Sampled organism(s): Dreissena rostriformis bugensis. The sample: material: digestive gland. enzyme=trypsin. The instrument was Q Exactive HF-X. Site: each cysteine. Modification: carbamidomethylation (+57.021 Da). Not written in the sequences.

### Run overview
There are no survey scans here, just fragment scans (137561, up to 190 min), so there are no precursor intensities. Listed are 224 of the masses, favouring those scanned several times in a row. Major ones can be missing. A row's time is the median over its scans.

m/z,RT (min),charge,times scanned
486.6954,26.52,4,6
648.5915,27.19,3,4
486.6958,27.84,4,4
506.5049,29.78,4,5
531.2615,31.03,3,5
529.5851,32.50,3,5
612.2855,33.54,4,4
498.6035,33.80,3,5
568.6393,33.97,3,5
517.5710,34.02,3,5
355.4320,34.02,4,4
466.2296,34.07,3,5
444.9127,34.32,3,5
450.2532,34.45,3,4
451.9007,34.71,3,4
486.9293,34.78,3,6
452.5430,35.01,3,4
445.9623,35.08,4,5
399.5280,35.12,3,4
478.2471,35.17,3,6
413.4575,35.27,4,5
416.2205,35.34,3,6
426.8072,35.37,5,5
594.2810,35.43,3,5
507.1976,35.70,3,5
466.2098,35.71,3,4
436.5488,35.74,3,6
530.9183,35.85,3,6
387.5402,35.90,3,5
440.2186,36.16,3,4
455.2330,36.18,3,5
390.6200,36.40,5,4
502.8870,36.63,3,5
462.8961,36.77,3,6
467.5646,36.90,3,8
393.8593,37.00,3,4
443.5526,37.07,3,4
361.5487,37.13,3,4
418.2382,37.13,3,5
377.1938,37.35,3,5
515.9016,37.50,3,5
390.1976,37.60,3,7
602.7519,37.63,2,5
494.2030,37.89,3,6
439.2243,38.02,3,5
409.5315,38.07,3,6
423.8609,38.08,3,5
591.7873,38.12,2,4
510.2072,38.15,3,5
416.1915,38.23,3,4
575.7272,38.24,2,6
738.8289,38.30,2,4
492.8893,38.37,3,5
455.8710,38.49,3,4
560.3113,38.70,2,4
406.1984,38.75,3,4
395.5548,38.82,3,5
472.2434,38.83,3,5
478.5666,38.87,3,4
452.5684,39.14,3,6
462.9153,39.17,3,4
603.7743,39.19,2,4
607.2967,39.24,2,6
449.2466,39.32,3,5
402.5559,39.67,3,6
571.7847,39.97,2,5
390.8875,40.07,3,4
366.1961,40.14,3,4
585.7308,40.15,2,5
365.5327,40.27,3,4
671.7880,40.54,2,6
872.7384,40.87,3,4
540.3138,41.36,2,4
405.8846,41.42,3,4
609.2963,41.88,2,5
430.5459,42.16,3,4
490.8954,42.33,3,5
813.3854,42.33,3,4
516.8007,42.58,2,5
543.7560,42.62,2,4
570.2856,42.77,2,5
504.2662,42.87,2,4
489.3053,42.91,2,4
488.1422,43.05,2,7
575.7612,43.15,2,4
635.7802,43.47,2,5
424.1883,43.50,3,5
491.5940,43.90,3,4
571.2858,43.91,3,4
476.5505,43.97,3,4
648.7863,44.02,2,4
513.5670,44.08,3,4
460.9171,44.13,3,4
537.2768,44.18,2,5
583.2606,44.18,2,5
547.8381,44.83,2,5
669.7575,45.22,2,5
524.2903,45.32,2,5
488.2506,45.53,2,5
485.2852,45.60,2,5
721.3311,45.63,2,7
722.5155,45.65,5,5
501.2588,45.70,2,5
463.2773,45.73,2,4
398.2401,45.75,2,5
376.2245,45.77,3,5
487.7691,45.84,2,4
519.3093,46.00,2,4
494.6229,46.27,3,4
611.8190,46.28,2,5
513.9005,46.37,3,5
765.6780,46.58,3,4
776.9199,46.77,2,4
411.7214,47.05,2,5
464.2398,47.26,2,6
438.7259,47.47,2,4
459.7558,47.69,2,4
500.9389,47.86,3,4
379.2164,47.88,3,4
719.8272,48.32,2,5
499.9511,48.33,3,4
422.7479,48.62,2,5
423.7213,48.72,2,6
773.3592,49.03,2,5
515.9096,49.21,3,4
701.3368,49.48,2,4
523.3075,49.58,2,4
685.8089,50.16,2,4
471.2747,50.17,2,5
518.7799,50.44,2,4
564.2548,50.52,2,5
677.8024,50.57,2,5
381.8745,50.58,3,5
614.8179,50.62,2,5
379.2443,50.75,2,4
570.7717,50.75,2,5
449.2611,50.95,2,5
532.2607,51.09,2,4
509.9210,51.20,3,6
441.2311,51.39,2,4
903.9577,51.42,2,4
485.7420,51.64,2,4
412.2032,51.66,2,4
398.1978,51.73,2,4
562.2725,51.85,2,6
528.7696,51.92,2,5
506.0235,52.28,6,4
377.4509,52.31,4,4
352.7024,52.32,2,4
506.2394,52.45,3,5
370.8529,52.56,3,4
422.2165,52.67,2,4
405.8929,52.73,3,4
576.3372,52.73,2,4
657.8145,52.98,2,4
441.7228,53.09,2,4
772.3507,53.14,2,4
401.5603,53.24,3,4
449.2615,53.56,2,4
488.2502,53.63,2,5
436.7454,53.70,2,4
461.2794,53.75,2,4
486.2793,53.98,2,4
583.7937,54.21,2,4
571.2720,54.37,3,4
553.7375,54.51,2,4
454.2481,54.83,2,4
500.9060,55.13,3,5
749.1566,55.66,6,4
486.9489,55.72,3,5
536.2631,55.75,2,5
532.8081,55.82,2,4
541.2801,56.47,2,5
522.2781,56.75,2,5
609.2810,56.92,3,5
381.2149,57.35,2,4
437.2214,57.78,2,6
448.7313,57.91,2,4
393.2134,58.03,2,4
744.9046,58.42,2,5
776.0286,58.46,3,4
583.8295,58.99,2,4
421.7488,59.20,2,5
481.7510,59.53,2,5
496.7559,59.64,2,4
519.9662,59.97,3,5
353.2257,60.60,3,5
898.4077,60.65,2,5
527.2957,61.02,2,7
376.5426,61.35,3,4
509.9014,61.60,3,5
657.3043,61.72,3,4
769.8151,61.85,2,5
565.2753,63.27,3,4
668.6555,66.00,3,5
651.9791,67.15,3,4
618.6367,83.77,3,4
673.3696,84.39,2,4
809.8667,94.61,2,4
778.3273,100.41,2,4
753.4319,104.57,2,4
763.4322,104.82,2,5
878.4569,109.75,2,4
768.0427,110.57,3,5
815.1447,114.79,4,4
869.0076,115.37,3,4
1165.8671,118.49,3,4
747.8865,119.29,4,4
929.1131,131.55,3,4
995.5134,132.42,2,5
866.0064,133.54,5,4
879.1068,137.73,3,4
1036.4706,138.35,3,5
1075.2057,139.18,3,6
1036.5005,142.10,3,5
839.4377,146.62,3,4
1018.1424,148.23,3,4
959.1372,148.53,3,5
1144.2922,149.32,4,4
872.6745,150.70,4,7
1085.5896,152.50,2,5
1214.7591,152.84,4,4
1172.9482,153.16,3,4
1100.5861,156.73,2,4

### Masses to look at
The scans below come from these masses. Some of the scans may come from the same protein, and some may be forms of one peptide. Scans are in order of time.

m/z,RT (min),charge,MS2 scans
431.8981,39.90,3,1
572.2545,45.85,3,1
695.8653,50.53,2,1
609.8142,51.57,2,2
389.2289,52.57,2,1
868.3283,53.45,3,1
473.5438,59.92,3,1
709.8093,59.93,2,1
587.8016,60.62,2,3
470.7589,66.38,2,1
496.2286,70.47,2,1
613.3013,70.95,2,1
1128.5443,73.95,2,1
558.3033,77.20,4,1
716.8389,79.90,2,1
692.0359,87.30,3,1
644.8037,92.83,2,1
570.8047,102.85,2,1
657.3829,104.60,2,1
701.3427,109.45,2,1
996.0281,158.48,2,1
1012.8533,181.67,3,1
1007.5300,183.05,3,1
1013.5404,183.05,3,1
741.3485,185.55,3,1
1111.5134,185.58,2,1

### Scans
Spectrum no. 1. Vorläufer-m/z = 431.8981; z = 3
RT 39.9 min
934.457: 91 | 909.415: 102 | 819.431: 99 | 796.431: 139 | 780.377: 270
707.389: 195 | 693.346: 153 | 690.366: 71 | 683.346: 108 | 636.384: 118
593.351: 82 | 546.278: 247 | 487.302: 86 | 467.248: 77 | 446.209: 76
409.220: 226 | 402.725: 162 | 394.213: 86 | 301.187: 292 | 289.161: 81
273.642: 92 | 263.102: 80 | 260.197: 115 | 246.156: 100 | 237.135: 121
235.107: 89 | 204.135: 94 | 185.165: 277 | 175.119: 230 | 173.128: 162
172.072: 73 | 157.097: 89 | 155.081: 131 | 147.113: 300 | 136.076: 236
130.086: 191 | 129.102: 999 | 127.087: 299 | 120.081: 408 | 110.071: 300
Suggested sequence: VIFDTNNSAGKK
Chance of being right: 0.90
Not ruled out: none in contention
Source protein: FHA domain-containing protein (DPMN_065973, A0A9D3YWY0, Dreissena polymorpha)
Ions assigned: y1 147.113, y8 819.431, y9 934.457, y1-H2O 129.102, y1-NH3 130.086, y5-NH3++ 237.135, a2 185.165, F immonium 120.081

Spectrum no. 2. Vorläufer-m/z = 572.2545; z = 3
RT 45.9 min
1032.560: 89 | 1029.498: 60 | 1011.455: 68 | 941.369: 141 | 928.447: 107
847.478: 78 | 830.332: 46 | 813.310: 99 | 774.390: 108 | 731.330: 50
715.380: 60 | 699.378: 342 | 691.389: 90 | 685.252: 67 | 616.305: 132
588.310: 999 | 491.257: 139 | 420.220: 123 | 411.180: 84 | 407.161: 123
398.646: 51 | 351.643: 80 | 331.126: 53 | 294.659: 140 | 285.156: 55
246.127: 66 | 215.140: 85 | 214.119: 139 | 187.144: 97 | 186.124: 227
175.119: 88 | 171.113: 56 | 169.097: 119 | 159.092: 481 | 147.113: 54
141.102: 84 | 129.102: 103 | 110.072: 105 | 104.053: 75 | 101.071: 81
Suggested sequence: no reliable match

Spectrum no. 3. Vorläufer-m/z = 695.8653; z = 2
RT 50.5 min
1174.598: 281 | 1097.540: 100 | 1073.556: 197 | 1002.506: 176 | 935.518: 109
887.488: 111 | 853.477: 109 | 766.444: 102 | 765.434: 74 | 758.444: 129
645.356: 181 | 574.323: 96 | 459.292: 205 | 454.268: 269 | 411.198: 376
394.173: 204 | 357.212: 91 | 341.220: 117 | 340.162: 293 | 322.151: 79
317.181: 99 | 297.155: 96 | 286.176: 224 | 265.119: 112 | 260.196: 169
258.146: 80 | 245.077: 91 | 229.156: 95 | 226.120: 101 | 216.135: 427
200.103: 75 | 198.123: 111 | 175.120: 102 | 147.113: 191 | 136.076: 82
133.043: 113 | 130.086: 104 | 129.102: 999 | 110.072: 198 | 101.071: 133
Suggested sequence: SKTADEIADAQLK at M+1
Chance of being right: 0.99
Not ruled out: none in contention
Source protein: Carboxylic ester hydrolase (DPMN_078879, A0A9D4BSI4, Dreissena polymorpha)
Ions assigned: y1 147.113, y2 260.196, y4 459.292, y5 574.323, y6 645.356, y7 758.444, y8 887.488, y9 1002.506, y10 1073.556, y11 1174.598, b2 216.135, b3 317.181, y1-H2O 129.102, y1-NH3 130.086, b2-H2O 198.123, Q immonium 101.071

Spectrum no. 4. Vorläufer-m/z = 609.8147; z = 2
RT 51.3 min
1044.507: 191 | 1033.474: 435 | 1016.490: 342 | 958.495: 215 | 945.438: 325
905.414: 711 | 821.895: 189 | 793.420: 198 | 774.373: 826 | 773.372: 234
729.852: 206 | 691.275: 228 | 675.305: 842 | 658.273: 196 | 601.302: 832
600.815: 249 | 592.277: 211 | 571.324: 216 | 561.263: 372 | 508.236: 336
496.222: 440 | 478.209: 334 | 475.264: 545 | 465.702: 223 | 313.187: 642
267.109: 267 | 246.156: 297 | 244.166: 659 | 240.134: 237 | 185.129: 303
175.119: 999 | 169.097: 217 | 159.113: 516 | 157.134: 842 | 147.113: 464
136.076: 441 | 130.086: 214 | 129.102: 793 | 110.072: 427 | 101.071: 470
Suggested sequence: PGDREVAGYVR
Chance of being right: 0.85
Not ruled out: something unlisted - 0.15
Source protein: Carboxypeptidase (DPMN_057838, A0A9D4C0Z6, Dreissena polymorpha)
Ions assigned: y1 175.119, y7 793.420, y8++ 475.264, b9 945.438, b10 1044.507, prec-H2O++ 600.815, prec-NH3++ 601.302, Y immonium 136.076

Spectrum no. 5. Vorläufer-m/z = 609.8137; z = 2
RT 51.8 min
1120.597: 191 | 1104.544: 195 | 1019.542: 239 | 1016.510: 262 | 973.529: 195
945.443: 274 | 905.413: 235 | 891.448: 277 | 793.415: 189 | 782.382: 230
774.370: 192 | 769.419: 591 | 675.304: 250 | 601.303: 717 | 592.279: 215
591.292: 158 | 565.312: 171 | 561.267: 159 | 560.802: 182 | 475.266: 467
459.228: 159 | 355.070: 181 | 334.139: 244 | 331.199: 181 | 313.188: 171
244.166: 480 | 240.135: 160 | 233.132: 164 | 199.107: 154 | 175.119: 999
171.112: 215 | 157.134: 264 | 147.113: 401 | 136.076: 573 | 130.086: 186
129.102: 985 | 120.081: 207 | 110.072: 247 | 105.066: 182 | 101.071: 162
Same precursor as scan 4 and at about the same time. Recurring here: that scan's b9, y1, y7 and y8++.
Suggested sequence: PGDREVAGYVR
Chance of being right: 0.99
Not ruled out: none in contention
Source protein: Carboxypeptidase (DPMN_057838, A0A9D4C0Z6, Dreissena polymorpha)
Ions assigned: y1 175.119, y5 565.312, y7 793.415, y8++ 475.266, b8 782.382, b9 945.443, y10-NH3 1104.544, prec-NH3++ 601.303, Y immonium 136.076

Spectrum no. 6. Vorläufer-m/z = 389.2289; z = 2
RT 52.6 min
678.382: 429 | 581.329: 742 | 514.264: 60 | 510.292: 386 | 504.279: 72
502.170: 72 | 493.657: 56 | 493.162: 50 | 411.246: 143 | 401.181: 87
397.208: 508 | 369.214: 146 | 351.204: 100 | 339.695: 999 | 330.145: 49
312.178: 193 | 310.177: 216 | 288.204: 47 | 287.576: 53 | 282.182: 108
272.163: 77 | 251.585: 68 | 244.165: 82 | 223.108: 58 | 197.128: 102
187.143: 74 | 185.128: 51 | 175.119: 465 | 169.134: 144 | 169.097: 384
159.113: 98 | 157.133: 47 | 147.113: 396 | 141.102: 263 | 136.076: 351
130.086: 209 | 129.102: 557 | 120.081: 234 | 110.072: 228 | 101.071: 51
Suggested sequence: VPAISYK
Chance of being right: 0.99
Not ruled out: none in contention
Source protein: Carboxypeptidase (DPMN_057838, A0A9D4C0Z6, Dreissena polymorpha)
Ions assigned: y1 147.113, y2 310.177, y3 397.208, y4 510.292, y5 581.329, y6 678.382, y6++ 339.695, b2 197.128, y1-H2O 129.102, y1-NH3 130.086, a2 169.134, internal-PA-CO 141.102, internal-AI-CO 157.133, internal-PA 169.097, internal-AI 185.128, internal-AIS 272.163, internal-PAI 282.182, internal-PAIS 369.214, Y immonium 136.076

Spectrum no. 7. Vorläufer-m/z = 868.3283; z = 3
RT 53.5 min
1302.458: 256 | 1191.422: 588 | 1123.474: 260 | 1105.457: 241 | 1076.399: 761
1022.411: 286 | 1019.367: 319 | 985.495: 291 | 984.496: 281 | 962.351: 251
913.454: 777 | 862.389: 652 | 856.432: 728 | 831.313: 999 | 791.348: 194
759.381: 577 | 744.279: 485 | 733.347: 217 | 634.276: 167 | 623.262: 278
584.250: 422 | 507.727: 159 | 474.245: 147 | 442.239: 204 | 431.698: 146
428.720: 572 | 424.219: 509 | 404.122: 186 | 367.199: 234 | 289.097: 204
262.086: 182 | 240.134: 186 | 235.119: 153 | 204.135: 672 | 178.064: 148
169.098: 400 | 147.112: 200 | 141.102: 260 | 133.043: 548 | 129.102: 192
Suggested sequence: APAPHCVECTCEDGGMSCCGYGK
Chance of being right: 0.90
Not ruled out: none in contention
Source protein: Beta-microseminoprotein-like (DPMN_064290, A0A9D4HJY6, Dreissena polymorpha)
Ions assigned: y1 147.112, y2 204.135, y3 367.199, y4 424.219, y5 584.250, y6 744.279, y7 831.313, y8 962.351, y9 1019.367, y10 1076.399, y11 1191.422, b2 169.098, b3 240.134, b5 474.245, b6 634.276, b7 733.347, b8 862.389, b8++ 431.698, b9 1022.411, b10 1123.474, y1-H2O 129.102, y12-H2O 1302.458, b10-H2O 1105.457, a2 141.102, internal-PH 235.119, internal-CT 262.086, internal-PHCVE 623.262, C(cam) immonium 133.043

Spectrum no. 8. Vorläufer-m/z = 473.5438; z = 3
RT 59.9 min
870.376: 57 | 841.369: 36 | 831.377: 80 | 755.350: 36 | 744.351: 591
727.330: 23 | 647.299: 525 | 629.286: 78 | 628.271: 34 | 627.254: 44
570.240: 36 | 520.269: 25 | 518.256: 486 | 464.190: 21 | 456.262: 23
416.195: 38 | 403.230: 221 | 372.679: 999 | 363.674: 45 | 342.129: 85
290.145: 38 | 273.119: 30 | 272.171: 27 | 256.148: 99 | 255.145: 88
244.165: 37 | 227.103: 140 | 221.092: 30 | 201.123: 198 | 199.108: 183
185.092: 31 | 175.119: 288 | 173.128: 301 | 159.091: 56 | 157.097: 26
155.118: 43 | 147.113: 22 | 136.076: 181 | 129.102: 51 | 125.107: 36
Suggested sequence: YGAAWDKYCER
Chance of being right: 0.90
Not ruled out: none in contention
Source protein: Delta(14)-sterol reductase (DPMN_089177, A0A9D4QYK9, Dreissena polymorpha)
Ions assigned: y1 175.119, y3 464.190, y4 627.254, y5 755.350, y6 870.376, b2 221.092, Y immonium 136.076, W immonium 159.091
Likely interfering peptide: LSPEDIDR [z=2] - b2 201.123, y2 290.145, y3 403.230, y4 518.256, y5 647.299, y6 744.351, y7 831.377

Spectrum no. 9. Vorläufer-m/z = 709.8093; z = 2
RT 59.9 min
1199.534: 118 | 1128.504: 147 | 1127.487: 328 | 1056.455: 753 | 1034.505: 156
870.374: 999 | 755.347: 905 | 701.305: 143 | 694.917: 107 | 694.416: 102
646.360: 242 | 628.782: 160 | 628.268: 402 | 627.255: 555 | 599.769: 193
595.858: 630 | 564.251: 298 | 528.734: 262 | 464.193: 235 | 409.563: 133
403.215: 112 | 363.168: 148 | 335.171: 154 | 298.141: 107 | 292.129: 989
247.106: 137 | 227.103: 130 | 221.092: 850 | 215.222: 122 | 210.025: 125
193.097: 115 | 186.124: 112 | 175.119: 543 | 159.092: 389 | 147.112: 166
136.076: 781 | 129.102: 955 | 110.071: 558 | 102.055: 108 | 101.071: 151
The same neutral mass as scan 8, in a different charge state and at about the same time. The peaks in common include that scan's b2, y1, y3, y4, y5 and y6.
Suggested sequence: YGAAWDKYCER
Chance of being right: 0.99
Not ruled out: none in contention
Source protein: Delta(14)-sterol reductase (DPMN_089177, A0A9D4QYK9, Dreissena polymorpha)
Ions assigned: y1 175.119, y3 464.193, y4 627.255, y5 755.347, y6 870.374, y7 1056.455, y7++ 528.734, y8 1127.487, y8++ 564.251, y9++ 599.769, b2 221.092, b3 292.129, b4 363.168, a2 193.097, a4 335.171, prec-NH3++ 701.305, E immonium 102.055, Y immonium 136.076, W immonium 159.092

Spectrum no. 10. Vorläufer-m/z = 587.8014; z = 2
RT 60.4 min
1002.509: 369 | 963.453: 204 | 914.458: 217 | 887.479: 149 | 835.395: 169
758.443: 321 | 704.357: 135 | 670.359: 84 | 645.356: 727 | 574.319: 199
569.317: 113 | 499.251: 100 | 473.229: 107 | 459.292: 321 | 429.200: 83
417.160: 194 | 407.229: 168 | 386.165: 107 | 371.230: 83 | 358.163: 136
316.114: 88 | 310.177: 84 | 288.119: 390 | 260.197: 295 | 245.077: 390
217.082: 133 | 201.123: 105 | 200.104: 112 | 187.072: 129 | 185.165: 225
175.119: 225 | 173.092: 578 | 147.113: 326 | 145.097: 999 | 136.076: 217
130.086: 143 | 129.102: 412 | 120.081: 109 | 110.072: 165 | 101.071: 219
Suggested sequence: TADEIADAQLK
Chance of being right: 0.99
Not ruled out: none in contention
Source protein: Carboxylic ester hydrolase (DPMN_078879, A0A9D4BSI4, Dreissena polymorpha)
Ions assigned: y1 147.113, y2 260.197, y4 459.292, y5 574.319, y6 645.356, y7 758.443, y8 887.479, y9 1002.509, b2 173.092, b3 288.119, b4 417.160, y1-H2O 129.102, y1-NH3 130.086, y3-NH3 371.230, a2 145.097, internal-AD 187.072, internal-AQ 200.104, internal-DE-CO 217.082, internal-DE 245.077, internal-ADE 316.114, internal-DEI 358.163, internal-ADAQ 386.165, internal-ADEI 429.200, Q immonium 101.071

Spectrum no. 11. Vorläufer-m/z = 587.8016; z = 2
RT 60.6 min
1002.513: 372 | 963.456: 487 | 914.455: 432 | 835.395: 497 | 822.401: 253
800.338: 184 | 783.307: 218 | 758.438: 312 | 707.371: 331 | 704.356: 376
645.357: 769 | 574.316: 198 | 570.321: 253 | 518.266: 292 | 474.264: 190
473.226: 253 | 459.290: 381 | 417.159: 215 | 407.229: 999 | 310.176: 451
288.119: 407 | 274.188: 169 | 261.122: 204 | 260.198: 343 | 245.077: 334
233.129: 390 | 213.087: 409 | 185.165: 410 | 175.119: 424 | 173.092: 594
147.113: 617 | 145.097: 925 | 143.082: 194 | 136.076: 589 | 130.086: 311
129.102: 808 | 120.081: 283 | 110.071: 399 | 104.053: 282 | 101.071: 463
The same precursor as scan 10 and at about the same time. The peaks in common include that scan's b4, y1, y2, y4, y5, y6, y7 and y9.
Suggested sequence: TADEIADAQLK
Chance of being right: 0.99
Not ruled out: none in contention
Source protein: Carboxylic ester hydrolase (DPMN_078879, A0A9D4BSI4, Dreissena polymorpha)
Ions assigned: y1 147.113, y2 260.198, y4 459.290, y5 574.316, y6 645.357, y7 758.438, y9 1002.513, b2 173.092, b3 288.119, b4 417.159, y1-H2O 129.102, y1-NH3 130.086, a2 145.097, Q immonium 101.071
Likely interfering peptide: AAIHDCDKAISMNPDTAQPYK [z=4] - b2 143.082, y2 310.176, y3 407.229, y6 707.371, b7 783.307, y7 822.401

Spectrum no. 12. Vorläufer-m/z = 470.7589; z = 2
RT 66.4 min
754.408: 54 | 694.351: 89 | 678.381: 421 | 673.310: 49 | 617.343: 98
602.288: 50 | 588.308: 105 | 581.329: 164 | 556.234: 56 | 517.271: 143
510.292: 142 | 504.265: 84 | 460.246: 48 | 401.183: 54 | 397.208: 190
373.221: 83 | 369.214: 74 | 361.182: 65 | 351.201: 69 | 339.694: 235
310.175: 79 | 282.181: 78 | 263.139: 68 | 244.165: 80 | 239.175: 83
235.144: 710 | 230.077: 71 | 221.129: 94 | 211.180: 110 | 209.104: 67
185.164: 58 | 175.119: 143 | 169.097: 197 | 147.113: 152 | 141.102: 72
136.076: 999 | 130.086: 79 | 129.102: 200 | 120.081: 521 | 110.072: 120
Relative to scan 6, this peptide measures about 163.06 Da heavier. Recurring here: that scan's y1, y2, y3, y4, y5, y6 and y6++.
Suggested sequence: YVPAISYK
Chance of being right: 0.99
Not ruled out: none in contention
Source protein: Carboxypeptidase (DPMN_057838, A0A9D4C0Z6, Dreissena polymorpha)
Ions assigned: y1 147.113, y2 310.175, y3 397.208, y4 510.292, y5 581.329, y6 678.381, y6++ 339.694, b2 263.139, y1-H2O 129.102, y1-NH3 130.086, a2 235.144, internal-PA-CO 141.102, internal-PA 169.097, internal-PAI 282.181, internal-PAIS 369.214, Y immonium 136.076

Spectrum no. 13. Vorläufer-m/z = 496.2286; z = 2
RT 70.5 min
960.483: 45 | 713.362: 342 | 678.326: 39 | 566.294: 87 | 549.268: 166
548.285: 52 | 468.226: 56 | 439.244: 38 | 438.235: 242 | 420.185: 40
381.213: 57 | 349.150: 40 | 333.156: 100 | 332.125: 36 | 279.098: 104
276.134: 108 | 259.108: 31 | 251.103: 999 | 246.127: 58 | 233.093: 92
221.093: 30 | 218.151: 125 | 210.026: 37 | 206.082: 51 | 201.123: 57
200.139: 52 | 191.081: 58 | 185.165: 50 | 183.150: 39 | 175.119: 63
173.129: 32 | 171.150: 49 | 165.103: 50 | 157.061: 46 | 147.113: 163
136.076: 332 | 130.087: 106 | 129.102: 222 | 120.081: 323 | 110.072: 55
Suggested sequence: DYFQGYAK
Chance of being right: 0.99
Not ruled out: none in contention
Source protein: Carboxypeptidase (DPMN_057838, A0A9D4C0Z6, Dreissena polymorpha)
Ions assigned: y1 147.113, y2 218.151, y3 381.213, y4 438.235, y5 566.294, y6 713.362, b2 279.098, y1-H2O 129.102, y1-NH3 130.087, y2-H2O 200.139, y2-NH3 201.123, y5-NH3 549.268, a2 251.103, internal-GY 221.093, internal-FQ 276.134, internal-FQG 333.156, internal-QGY 349.150, internal-QGYA 420.185, F immonium 120.081, Y immonium 136.076

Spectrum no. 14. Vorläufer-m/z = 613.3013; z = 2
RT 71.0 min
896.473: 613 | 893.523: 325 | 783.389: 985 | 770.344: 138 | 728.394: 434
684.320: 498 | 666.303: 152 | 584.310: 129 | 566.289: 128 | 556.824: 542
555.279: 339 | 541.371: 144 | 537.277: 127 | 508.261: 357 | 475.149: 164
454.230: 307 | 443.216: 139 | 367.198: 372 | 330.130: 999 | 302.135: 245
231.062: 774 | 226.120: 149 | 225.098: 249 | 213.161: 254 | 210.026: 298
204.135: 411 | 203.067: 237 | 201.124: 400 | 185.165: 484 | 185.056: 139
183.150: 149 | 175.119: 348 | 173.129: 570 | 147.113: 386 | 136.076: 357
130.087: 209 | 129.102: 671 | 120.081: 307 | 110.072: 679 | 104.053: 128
Suggested sequence: DDVIVETSYGK
Chance of being right: 0.99
Not ruled out: none in contention
Source protein: Carboxylic ester hydrolase (DPMN_078879, A0A9D4BSI4, Dreissena polymorpha)
Ions assigned: y1 147.113, y2 204.135, y3 367.198, y4 454.230, y5 555.279, y6 684.320, y7 783.389, y8 896.473, b2 231.062, b3 330.130, b4 443.216, y1-H2O 129.102, y1-NH3 130.087, y6-H2O 666.303, a2 203.067, a3 302.135, internal-VI-CO 185.165, internal-VI 213.161, Y immonium 136.076

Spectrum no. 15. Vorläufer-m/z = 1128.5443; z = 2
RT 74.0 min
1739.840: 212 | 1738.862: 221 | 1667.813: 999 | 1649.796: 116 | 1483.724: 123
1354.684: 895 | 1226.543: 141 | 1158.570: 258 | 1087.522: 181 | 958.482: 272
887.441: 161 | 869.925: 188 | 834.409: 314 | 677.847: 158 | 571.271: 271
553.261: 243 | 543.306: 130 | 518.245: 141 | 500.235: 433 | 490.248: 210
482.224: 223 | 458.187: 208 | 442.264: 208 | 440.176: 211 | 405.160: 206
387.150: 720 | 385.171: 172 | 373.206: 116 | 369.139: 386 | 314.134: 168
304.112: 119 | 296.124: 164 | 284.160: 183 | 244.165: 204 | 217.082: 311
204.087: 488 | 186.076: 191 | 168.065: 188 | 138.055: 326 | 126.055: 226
Suggested sequence: unidentified

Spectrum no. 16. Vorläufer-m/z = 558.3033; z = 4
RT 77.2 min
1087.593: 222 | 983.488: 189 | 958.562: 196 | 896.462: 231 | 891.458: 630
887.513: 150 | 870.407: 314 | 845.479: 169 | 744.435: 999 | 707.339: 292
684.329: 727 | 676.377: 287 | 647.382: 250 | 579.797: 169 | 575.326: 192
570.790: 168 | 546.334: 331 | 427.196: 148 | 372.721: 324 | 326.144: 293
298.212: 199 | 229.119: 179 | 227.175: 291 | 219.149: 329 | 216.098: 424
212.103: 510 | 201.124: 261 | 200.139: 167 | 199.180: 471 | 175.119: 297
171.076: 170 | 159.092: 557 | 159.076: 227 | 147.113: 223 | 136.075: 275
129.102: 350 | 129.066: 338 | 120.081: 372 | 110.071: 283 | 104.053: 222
Suggested sequence: TNPNNPALAHLETIPTSVGKR
Chance of being right: 0.90
Not ruled out: none in contention
Source protein: Delta(14)-sterol reductase (DPMN_089177, A0A9D4QYK9, Dreissena polymorpha)
Ions assigned: y1 175.119, y5 546.334, y6 647.382, y7 744.435, y7++ 372.721, y9 958.562, y16++ 845.479, b2 216.098, b4 427.196, internal-NPN 326.144, H immonium 110.071

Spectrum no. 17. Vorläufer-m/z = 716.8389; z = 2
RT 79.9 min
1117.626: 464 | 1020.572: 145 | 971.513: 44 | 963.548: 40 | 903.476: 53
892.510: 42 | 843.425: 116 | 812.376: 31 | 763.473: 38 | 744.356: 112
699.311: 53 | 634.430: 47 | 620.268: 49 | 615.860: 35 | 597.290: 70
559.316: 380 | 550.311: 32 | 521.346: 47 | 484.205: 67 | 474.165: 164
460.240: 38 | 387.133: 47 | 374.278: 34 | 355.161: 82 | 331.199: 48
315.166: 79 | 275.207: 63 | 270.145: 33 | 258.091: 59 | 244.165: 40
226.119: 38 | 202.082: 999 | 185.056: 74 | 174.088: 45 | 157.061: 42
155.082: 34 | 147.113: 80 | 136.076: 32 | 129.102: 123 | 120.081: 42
Suggested sequence: NPFYVTGESYAGK
Chance of being right: 0.40
Not ruled out: something unlisted - 0.60
Source protein: Carboxypeptidase (DPMN_057838, A0A9D4C0Z6, Dreissena polymorpha), if the peptide is right
Ions assigned: y1 147.113, y8 812.376, y1-H2O 129.102, F immonium 120.081, Y immonium 136.076

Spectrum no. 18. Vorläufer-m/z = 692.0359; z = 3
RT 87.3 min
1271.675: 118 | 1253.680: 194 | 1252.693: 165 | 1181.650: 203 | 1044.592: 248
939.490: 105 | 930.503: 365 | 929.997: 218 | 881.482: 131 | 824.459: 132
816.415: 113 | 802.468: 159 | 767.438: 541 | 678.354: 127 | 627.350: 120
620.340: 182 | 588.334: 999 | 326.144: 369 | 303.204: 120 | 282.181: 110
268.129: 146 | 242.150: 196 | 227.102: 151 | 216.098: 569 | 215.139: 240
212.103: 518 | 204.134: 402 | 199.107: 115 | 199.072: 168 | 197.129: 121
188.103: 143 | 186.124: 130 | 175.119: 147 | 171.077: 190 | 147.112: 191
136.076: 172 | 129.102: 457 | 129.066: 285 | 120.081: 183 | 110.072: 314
Against scan 16, the neutral mass is about 156.10 Da lighter. Recurring here: that scan's b2. Shifted by that mass, divided by the ion's charge: scan 16's y7 to 588.334 (y6 here), y9 to 802.468 (y8 here), y16++ to 767.438 (y15++ here).
Suggested sequence: TNPNNPALAHLETIPTSVGK
Chance of being right: 0.99
Not ruled out: none in contention
Source protein: Delta(14)-sterol reductase (DPMN_089177, A0A9D4QYK9, Dreissena polymorpha)
Ions assigned: y1 147.112, y2 204.134, y3 303.204, y6 588.334, y8 802.468, y10 1044.592, y11 1181.650, y12 1252.693, y15++ 767.438, y16++ 824.459, y17++ 881.482, y18++ 929.997, y18+++ 620.340, b2 216.098, y1-H2O 129.102, y2-H2O 186.124, b2-NH3 199.072, a2 188.103, internal-TI-H2O 197.129, internal-PT 199.107, internal-NP 212.103, internal-TI 215.139, internal-PAL 282.181, internal-NPN 326.144, H immonium 110.072, y18++ M+1 930.503

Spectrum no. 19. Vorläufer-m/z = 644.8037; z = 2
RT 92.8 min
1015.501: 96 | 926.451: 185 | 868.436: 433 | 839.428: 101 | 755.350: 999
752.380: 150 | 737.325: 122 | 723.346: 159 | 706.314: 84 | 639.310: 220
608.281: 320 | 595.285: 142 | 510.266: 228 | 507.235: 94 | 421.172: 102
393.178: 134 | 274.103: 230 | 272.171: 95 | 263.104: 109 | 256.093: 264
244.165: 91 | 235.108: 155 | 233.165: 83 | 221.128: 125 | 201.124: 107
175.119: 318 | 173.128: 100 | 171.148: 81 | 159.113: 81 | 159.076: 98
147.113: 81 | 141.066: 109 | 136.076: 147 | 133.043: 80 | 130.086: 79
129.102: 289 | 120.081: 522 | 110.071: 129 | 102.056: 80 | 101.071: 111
Suggested sequence: GTDFIFTCATR
Chance of being right: 0.99
Not ruled out: none in contention
Source protein: Carboxylic ester hydrolase (DPMN_078879, A0A9D4BSI4, Dreissena polymorpha)
Ions assigned: y1 175.119, y4 507.235, y5 608.281, y6 755.350, y7 868.436, y8 1015.501, b2 159.076, b3 274.103, b4 421.172, b2-H2O 141.066, b3-H2O 256.093, a4 393.178, internal-DF-CO 235.108, internal-DF 263.104, F immonium 120.081, C(cam) immonium 133.043

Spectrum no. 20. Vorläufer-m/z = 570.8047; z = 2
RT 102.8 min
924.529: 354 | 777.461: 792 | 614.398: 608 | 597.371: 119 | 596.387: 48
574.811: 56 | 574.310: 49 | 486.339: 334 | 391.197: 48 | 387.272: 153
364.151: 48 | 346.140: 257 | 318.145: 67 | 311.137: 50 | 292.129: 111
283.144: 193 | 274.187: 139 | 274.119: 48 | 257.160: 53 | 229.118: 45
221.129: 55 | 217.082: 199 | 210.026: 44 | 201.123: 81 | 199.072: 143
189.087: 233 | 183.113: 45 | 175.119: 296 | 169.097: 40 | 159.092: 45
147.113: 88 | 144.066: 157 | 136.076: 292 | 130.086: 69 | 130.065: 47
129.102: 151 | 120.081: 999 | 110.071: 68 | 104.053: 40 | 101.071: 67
Suggested sequence: DTFYQVIVR
Chance of being right: 0.99
Not ruled out: none in contention
Source protein: Carboxypeptidase (DPMN_057838, A0A9D4C0Z6, Dreissena polymorpha)
Ions assigned: y1 175.119, y2 274.187, y3 387.272, y4 486.339, y5 614.398, y6 777.461, y7 924.529, b2 217.082, b3 364.151, y2-NH3 257.160, y5-NH3 597.371, b2-H2O 199.072, b3-H2O 346.140, a2 189.087, internal-FY-CO 283.144, internal-YQ 292.129, internal-FY 311.137, internal-YQV 391.197, Q immonium 101.071, F immonium 120.081, Y immonium 136.076

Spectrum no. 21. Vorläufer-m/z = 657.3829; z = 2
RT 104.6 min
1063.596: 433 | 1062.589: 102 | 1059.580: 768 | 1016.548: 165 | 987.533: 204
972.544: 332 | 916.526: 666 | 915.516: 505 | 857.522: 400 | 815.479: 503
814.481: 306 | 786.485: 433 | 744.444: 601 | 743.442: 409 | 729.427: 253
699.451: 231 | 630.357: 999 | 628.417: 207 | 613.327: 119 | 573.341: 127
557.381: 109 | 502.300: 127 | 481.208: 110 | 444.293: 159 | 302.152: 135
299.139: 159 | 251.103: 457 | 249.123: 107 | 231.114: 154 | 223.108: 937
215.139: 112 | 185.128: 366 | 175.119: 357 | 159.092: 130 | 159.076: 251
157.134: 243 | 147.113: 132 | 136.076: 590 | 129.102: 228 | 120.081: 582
Suggested sequence: LALTWVQQNIK
Chance of being right: 0.99
Not ruled out: none in contention
Source protein: Carboxylic ester hydrolase (DPMN_078879, A0A9D4BSI4, Dreissena polymorpha)
Ions assigned: y1 147.113, y4 502.300, y5 630.357, y6 729.427, y7 915.516, y8 1016.548, b2 185.128, y1-H2O 129.102, y5-NH3 613.327, a2 157.134, W immonium 159.092

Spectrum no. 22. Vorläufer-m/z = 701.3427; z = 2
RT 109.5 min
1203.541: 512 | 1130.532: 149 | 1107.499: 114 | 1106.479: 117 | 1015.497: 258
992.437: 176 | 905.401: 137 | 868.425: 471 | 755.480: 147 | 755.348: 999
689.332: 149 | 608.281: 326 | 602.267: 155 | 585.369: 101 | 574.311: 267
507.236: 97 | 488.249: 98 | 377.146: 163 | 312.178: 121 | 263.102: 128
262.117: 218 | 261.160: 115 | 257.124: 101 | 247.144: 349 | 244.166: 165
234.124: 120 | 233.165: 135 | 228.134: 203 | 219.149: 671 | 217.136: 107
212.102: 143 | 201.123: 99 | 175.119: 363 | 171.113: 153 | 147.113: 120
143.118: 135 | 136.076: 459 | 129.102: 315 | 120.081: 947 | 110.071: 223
Compared with scan 19, the neutral mass is about 113.08 Da heavier. Recurring here: scan 19's y1, y4, y5, y6, y7 and y8.
Suggested sequence: LGTDFIFTCATR
Chance of being right: 0.99
Not ruled out: none in contention
Source protein: Carboxylic ester hydrolase (DPMN_078879, A0A9D4BSI4, Dreissena polymorpha)
Ions assigned: y1 175.119, y4 507.236, y5 608.281, y6 755.348, y7 868.425, y8 1015.497, y9 1130.532, b2 171.113, a2 143.118, a3 244.166, internal-FI-CO 233.165, internal-FI 261.160, internal-DF 263.102, F immonium 120.081

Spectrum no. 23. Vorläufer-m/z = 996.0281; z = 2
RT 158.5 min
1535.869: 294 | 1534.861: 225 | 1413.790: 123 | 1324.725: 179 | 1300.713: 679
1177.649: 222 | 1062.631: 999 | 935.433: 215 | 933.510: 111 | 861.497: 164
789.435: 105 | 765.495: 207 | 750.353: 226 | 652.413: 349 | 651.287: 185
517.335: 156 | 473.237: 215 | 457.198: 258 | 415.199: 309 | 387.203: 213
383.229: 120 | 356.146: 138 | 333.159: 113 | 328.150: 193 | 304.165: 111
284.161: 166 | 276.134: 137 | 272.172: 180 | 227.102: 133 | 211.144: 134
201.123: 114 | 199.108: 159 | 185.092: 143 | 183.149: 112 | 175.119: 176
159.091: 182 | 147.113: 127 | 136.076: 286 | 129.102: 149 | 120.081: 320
Suggested sequence: TPEEPLFDPAEIPGLIPR
Chance of being right: 0.99
Not ruled out: none in contention
Source protein: methylcrotonoyl-CoA carboxylase (DPMN_091651, A0A9D4R0X0, Dreissena polymorpha)
Ions assigned: y1 175.119, y2 272.172, y6 652.413, y7 765.495, y10 1062.631, y11 1177.649, y12 1324.725, y14 1534.861, b2 199.108, b3 328.150, b4 457.198, internal-PL-CO 183.149, internal-PL 211.144, internal-PE 227.102, internal-PEE 356.146, internal-PLFD 473.237, F immonium 120.081, y14 M+1 1535.869

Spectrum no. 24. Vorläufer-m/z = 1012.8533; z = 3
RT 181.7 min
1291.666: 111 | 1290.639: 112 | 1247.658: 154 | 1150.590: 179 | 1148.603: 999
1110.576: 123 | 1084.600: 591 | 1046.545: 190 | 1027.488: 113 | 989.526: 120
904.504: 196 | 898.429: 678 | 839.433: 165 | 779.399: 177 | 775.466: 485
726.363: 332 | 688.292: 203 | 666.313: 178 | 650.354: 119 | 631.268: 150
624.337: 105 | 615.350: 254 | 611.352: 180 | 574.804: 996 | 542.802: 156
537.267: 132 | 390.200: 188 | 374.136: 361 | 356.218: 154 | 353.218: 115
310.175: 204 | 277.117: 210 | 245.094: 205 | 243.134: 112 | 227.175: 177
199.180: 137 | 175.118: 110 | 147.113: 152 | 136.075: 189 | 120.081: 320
Suggested sequence: ILEFFEPLGPFVDGDIVPM[Oxidation]EPIAAIYK
Chance of being right: 0.90
Not ruled out: none in contention
Source protein: Carboxylic ester hydrolase (DPMN_078879, A0A9D4BSI4, Dreissena polymorpha)
Ions assigned: y1 147.113, y2 310.175, y7 775.466, y8 904.504, y10 1148.603, y10++ 574.804, y11 1247.658, y11++ 624.337, b2 227.175, b3 356.218, b5 650.354, b6 779.399, b8 989.526, b9 1046.545, y10-CH4SO 1084.600, y10-CH4SO++ 542.802, a2 199.180, internal-LE 243.134, internal-PM[Oxidation] 245.094, internal-EF 277.117, internal-PIAA 353.218, internal-PM[Oxidation]E 374.136, internal-LEF 390.200, internal-LEFF 537.267, internal-PLGPFV 611.352, internal-PFVDGD 631.268, F immonium 120.081, Y immonium 136.075

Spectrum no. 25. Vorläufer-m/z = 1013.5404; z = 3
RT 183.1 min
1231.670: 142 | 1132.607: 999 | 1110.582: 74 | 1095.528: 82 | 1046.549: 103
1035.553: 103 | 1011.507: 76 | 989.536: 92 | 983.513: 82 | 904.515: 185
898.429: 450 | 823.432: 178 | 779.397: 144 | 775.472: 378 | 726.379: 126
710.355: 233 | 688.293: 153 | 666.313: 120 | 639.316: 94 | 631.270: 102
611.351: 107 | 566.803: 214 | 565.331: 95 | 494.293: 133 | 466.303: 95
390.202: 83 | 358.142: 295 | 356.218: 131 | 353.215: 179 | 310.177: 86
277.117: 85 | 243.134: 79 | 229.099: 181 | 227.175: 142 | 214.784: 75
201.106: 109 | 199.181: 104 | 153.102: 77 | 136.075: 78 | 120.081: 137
Suggested sequence: ILEFFEPLGP[Oxidation]FVDGDIVPMEPIAAIYK at M+2
Chance of being right: 0.90
Not ruled out: none in contention
Source protein: Carboxylic ester hydrolase (DPMN_078879, A0A9D4BSI4, Dreissena polymorpha)
Ions assigned: y2 310.177, y4 494.293, y5 565.331, y7 775.472, y8 904.515, y9 1035.553, y10 1132.607, y10++ 566.803, y11 1231.670, b2 227.175, b3 356.218, b6 779.397, b8 989.536, b9 1046.549, a2 199.181, internal-PM-CO 201.106, internal-PM 229.099, internal-LE 243.134, internal-EF 277.117, internal-PME 358.142, internal-LEF 390.202, internal-PIAAI 466.303, internal-PMEPIA 639.316, F immonium 120.081, Y immonium 136.075

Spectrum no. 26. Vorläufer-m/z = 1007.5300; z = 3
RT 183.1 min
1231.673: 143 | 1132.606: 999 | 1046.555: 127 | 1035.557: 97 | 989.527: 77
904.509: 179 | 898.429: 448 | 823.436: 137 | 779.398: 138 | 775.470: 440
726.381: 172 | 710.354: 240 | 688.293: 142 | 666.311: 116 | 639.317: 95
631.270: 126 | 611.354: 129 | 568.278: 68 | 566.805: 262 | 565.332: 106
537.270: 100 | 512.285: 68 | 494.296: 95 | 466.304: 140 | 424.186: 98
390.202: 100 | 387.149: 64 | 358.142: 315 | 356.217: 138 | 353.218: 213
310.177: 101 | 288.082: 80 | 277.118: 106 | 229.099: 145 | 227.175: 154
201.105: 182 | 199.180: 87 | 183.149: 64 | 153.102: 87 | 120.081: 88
Relative to scan 24, the neutral mass is about 15.97 Da lighter. The peaks in common include scan 24's b2, b3, b6, b8, b9, y2, y7 and y8. Shifted by that mass, divided by the ion's charge: scan 24's y10++ to 566.805, y11 to 1231.673.
Suggested sequence: ILEFFEPLGPFVDGDIVPMEPIAAIYK
Chance of being right: 0.99
Not ruled out: none in contention
Source protein: Carboxylic ester hydrolase (DPMN_078879, A0A9D4BSI4, Dreissena polymorpha)
Ions assigned: y2 310.177, y4 494.296, y5 565.332, y7 775.470, y8 904.509, y9 1035.557, y10 1132.606, y10++ 566.805, y11 1231.673, b2 227.175, b3 356.217, b6 779.398, b8 989.527, b9 1046.555, a2 199.180, internal-PM-CO 201.105, internal-PM 229.099, internal-EF 277.118, internal-DGD 288.082, internal-PIAA 353.218, internal-PME 358.142, internal-VDGD 387.149, internal-LEF 390.202, internal-EFF 424.186, internal-PIAAI 466.304, internal-PLGPF 512.285, internal-LEFF 537.270, internal-PMEPI 568.278, internal-PLGPFV 611.354, internal-PFVDGD 631.270, internal-PMEPIA 639.317, F immonium 120.081

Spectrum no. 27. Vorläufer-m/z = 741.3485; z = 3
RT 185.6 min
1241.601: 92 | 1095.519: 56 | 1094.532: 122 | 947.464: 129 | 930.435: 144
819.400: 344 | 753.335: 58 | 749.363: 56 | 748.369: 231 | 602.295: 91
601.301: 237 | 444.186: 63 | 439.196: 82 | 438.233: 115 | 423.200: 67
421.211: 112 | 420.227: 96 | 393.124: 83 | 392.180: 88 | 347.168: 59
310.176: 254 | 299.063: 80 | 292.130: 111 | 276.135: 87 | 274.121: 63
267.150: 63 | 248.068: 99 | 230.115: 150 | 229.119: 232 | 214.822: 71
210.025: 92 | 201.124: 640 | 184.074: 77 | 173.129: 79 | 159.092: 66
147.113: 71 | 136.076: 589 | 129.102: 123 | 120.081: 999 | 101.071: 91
Suggested sequence: DLYSCLTQFFQAFYQYK
Chance of being right: 0.99
Not ruled out: none in contention
Source protein: Carboxypeptidase (DPMN_057838, A0A9D4C0Z6, Dreissena polymorpha)
Ions assigned: y1 147.113, y2 310.176, y3 438.233, y4 601.301, y5 748.369, y6 819.400, y7 947.464, y8 1094.532, y9 1241.601, b2 229.119, b3 392.180, y1-H2O 129.102, y3-H2O 420.227, y3-NH3 421.211, y7-NH3 930.435, a2 201.124, internal-TQ 230.115, internal-SC 248.068, internal-CL 274.121, internal-QF 276.135, internal-YQ 292.130, internal-QFF 423.200, internal-FYQ 439.196, Q immonium 101.071, F immonium 120.081, Y immonium 136.076

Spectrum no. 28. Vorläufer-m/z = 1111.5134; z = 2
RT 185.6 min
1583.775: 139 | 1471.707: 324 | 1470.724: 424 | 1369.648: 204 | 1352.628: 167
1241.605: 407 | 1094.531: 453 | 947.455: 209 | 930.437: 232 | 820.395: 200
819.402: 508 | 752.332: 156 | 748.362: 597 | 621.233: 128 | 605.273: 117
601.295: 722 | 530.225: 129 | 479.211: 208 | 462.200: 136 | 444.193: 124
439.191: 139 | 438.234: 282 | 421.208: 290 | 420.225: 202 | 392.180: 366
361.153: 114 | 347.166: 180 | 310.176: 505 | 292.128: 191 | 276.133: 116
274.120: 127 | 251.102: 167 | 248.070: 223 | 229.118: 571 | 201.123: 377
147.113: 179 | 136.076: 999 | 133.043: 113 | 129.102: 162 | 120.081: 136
The same neutral mass as scan 27, in a different charge state and at about the same time. Shared peaks include scan 27's y2, y3, y4, y5, y6, y7, y8 and y9.
Suggested sequence: DLYSCLTQFFQAFYQYK
Chance of being right: 0.99
Not ruled out: none in contention
Source protein: Carboxypeptidase (DPMN_057838, A0A9D4C0Z6, Dreissena polymorpha)
Ions assigned: y1 147.113, y2 310.176, y3 438.234, y4 601.295, y5 748.362, y6 819.402, y7 947.455, y8 1094.531, y9 1241.605, y10 1369.648, y11 1470.724, y12 1583.775, b2 229.118, b3 392.180, b4 479.211, b6 752.332, y1-H2O 129.102, y3-H2O 420.225, y3-NH3 421.208, y7-NH3 930.437, y10-NH3 1352.628, b5-H2O 621.233, a2 201.123, internal-SC 248.070, internal-YS 251.102, internal-CL 274.120, internal-QF 276.133, internal-YQ 292.128, internal-SCL 361.153, internal-SCLT 462.200, F immonium 120.081, C(cam) immonium 133.043, Y immonium 136.076

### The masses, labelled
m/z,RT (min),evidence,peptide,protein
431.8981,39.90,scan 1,VIFDTNNSAGKK,FHA domain-containing protein (A0A9D3YWY0)
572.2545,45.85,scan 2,unlabelled,-
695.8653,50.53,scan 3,SKTADEIADAQLK at M+1,Carboxylic ester hydrolase (A0A9D4BSI4)
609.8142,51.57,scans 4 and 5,PGDREVAGYVR,Carboxypeptidase (A0A9D4C0Z6)
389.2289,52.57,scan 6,VPAISYK,Carboxypeptidase (A0A9D4C0Z6)
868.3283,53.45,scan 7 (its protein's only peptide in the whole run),APAPHCVECTCEDGGMSCCGYGK,Beta-microseminoprotein-like (A0A9D4HJY6) (rests on one peptide)
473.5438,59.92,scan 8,YGAAWDKYCER,Delta(14)-sterol reductase (A0A9D4QYK9)
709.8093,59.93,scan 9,YGAAWDKYCER,Delta(14)-sterol reductase (A0A9D4QYK9)
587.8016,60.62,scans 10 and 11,TADEIADAQLK,Carboxylic ester hydrolase (A0A9D4BSI4)
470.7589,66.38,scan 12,YVPAISYK,Carboxypeptidase (A0A9D4C0Z6)
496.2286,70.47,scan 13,DYFQGYAK,Carboxypeptidase (A0A9D4C0Z6)
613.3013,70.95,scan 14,DDVIVETSYGK,Carboxylic ester hydrolase (A0A9D4BSI4)
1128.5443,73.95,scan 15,unlabelled,-
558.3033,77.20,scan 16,TNPNNPALAHLETIPTSVGKR,Delta(14)-sterol reductase (A0A9D4QYK9)
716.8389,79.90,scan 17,NPFYVTGESYAGK (only a guess),"Carboxypeptidase (A0A9D4C0Z6), if the peptide is right"
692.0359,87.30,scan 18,TNPNNPALAHLETIPTSVGK,Delta(14)-sterol reductase (A0A9D4QYK9)
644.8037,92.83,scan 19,GTDFIFTCATR,Carboxylic ester hydrolase (A0A9D4BSI4)
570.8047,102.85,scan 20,DTFYQVIVR,Carboxypeptidase (A0A9D4C0Z6)
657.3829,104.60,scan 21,LALTWVQQNIK,Carboxylic ester hydrolase (A0A9D4BSI4)
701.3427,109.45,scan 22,LGTDFIFTCATR,Carboxylic ester hydrolase (A0A9D4BSI4)
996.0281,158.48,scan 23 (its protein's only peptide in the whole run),TPEEPLFDPAEIPGLIPR,methylcrotonoyl-CoA carboxylase (A0A9D4R0X0) (rests on one peptide)
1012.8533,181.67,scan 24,ILEFFEPLGPFVDGDIVPM[Oxidation]EPIAAIYK,Carboxylic ester hydrolase (A0A9D4BSI4)
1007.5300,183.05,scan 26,ILEFFEPLGPFVDGDIVPMEPIAAIYK,Carboxylic ester hydrolase (A0A9D4BSI4)
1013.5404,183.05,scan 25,ILEFFEPLGP[Oxidation]FVDGDIVPMEPIAAIYK at M+2,Carboxylic ester hydrolase (A0A9D4BSI4)
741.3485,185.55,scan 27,DLYSCLTQFFQAFYQYK,Carboxypeptidase (A0A9D4C0Z6)
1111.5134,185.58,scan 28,DLYSCLTQFFQAFYQYK,Carboxypeptidase (A0A9D4C0Z6)

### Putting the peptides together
- Scans 3, 10, 11, 14, 19, 21, 22, 24, 25 and 26: 7 peptides of Carboxylic ester hydrolase (DPMN_078879, A0A9D4BSI4, Dreissena polymorpha). These scans cover residues 24-34, 187-197, 277-289, 299-325 and 392-403 of its 533 residues.
- Scans 4, 5, 6, 12, 13, 20, 27 and 28: 6 peptides of Carboxypeptidase (DPMN_057838, A0A9D4C0Z6, Dreissena polymorpha). These scans cover residues 180-196, 211-218, 269-276, 427-437 and 441-449 of its 477 residues. Scan 17 may belong here too.
- Scans 8, 9, 16 and 18: 3 peptides of Delta(14)-sterol reductase (DPMN_089177, A0A9D4QYK9, Dreissena polymorpha). These scans cover residues 424-444 and 506-516 of its 526 residues.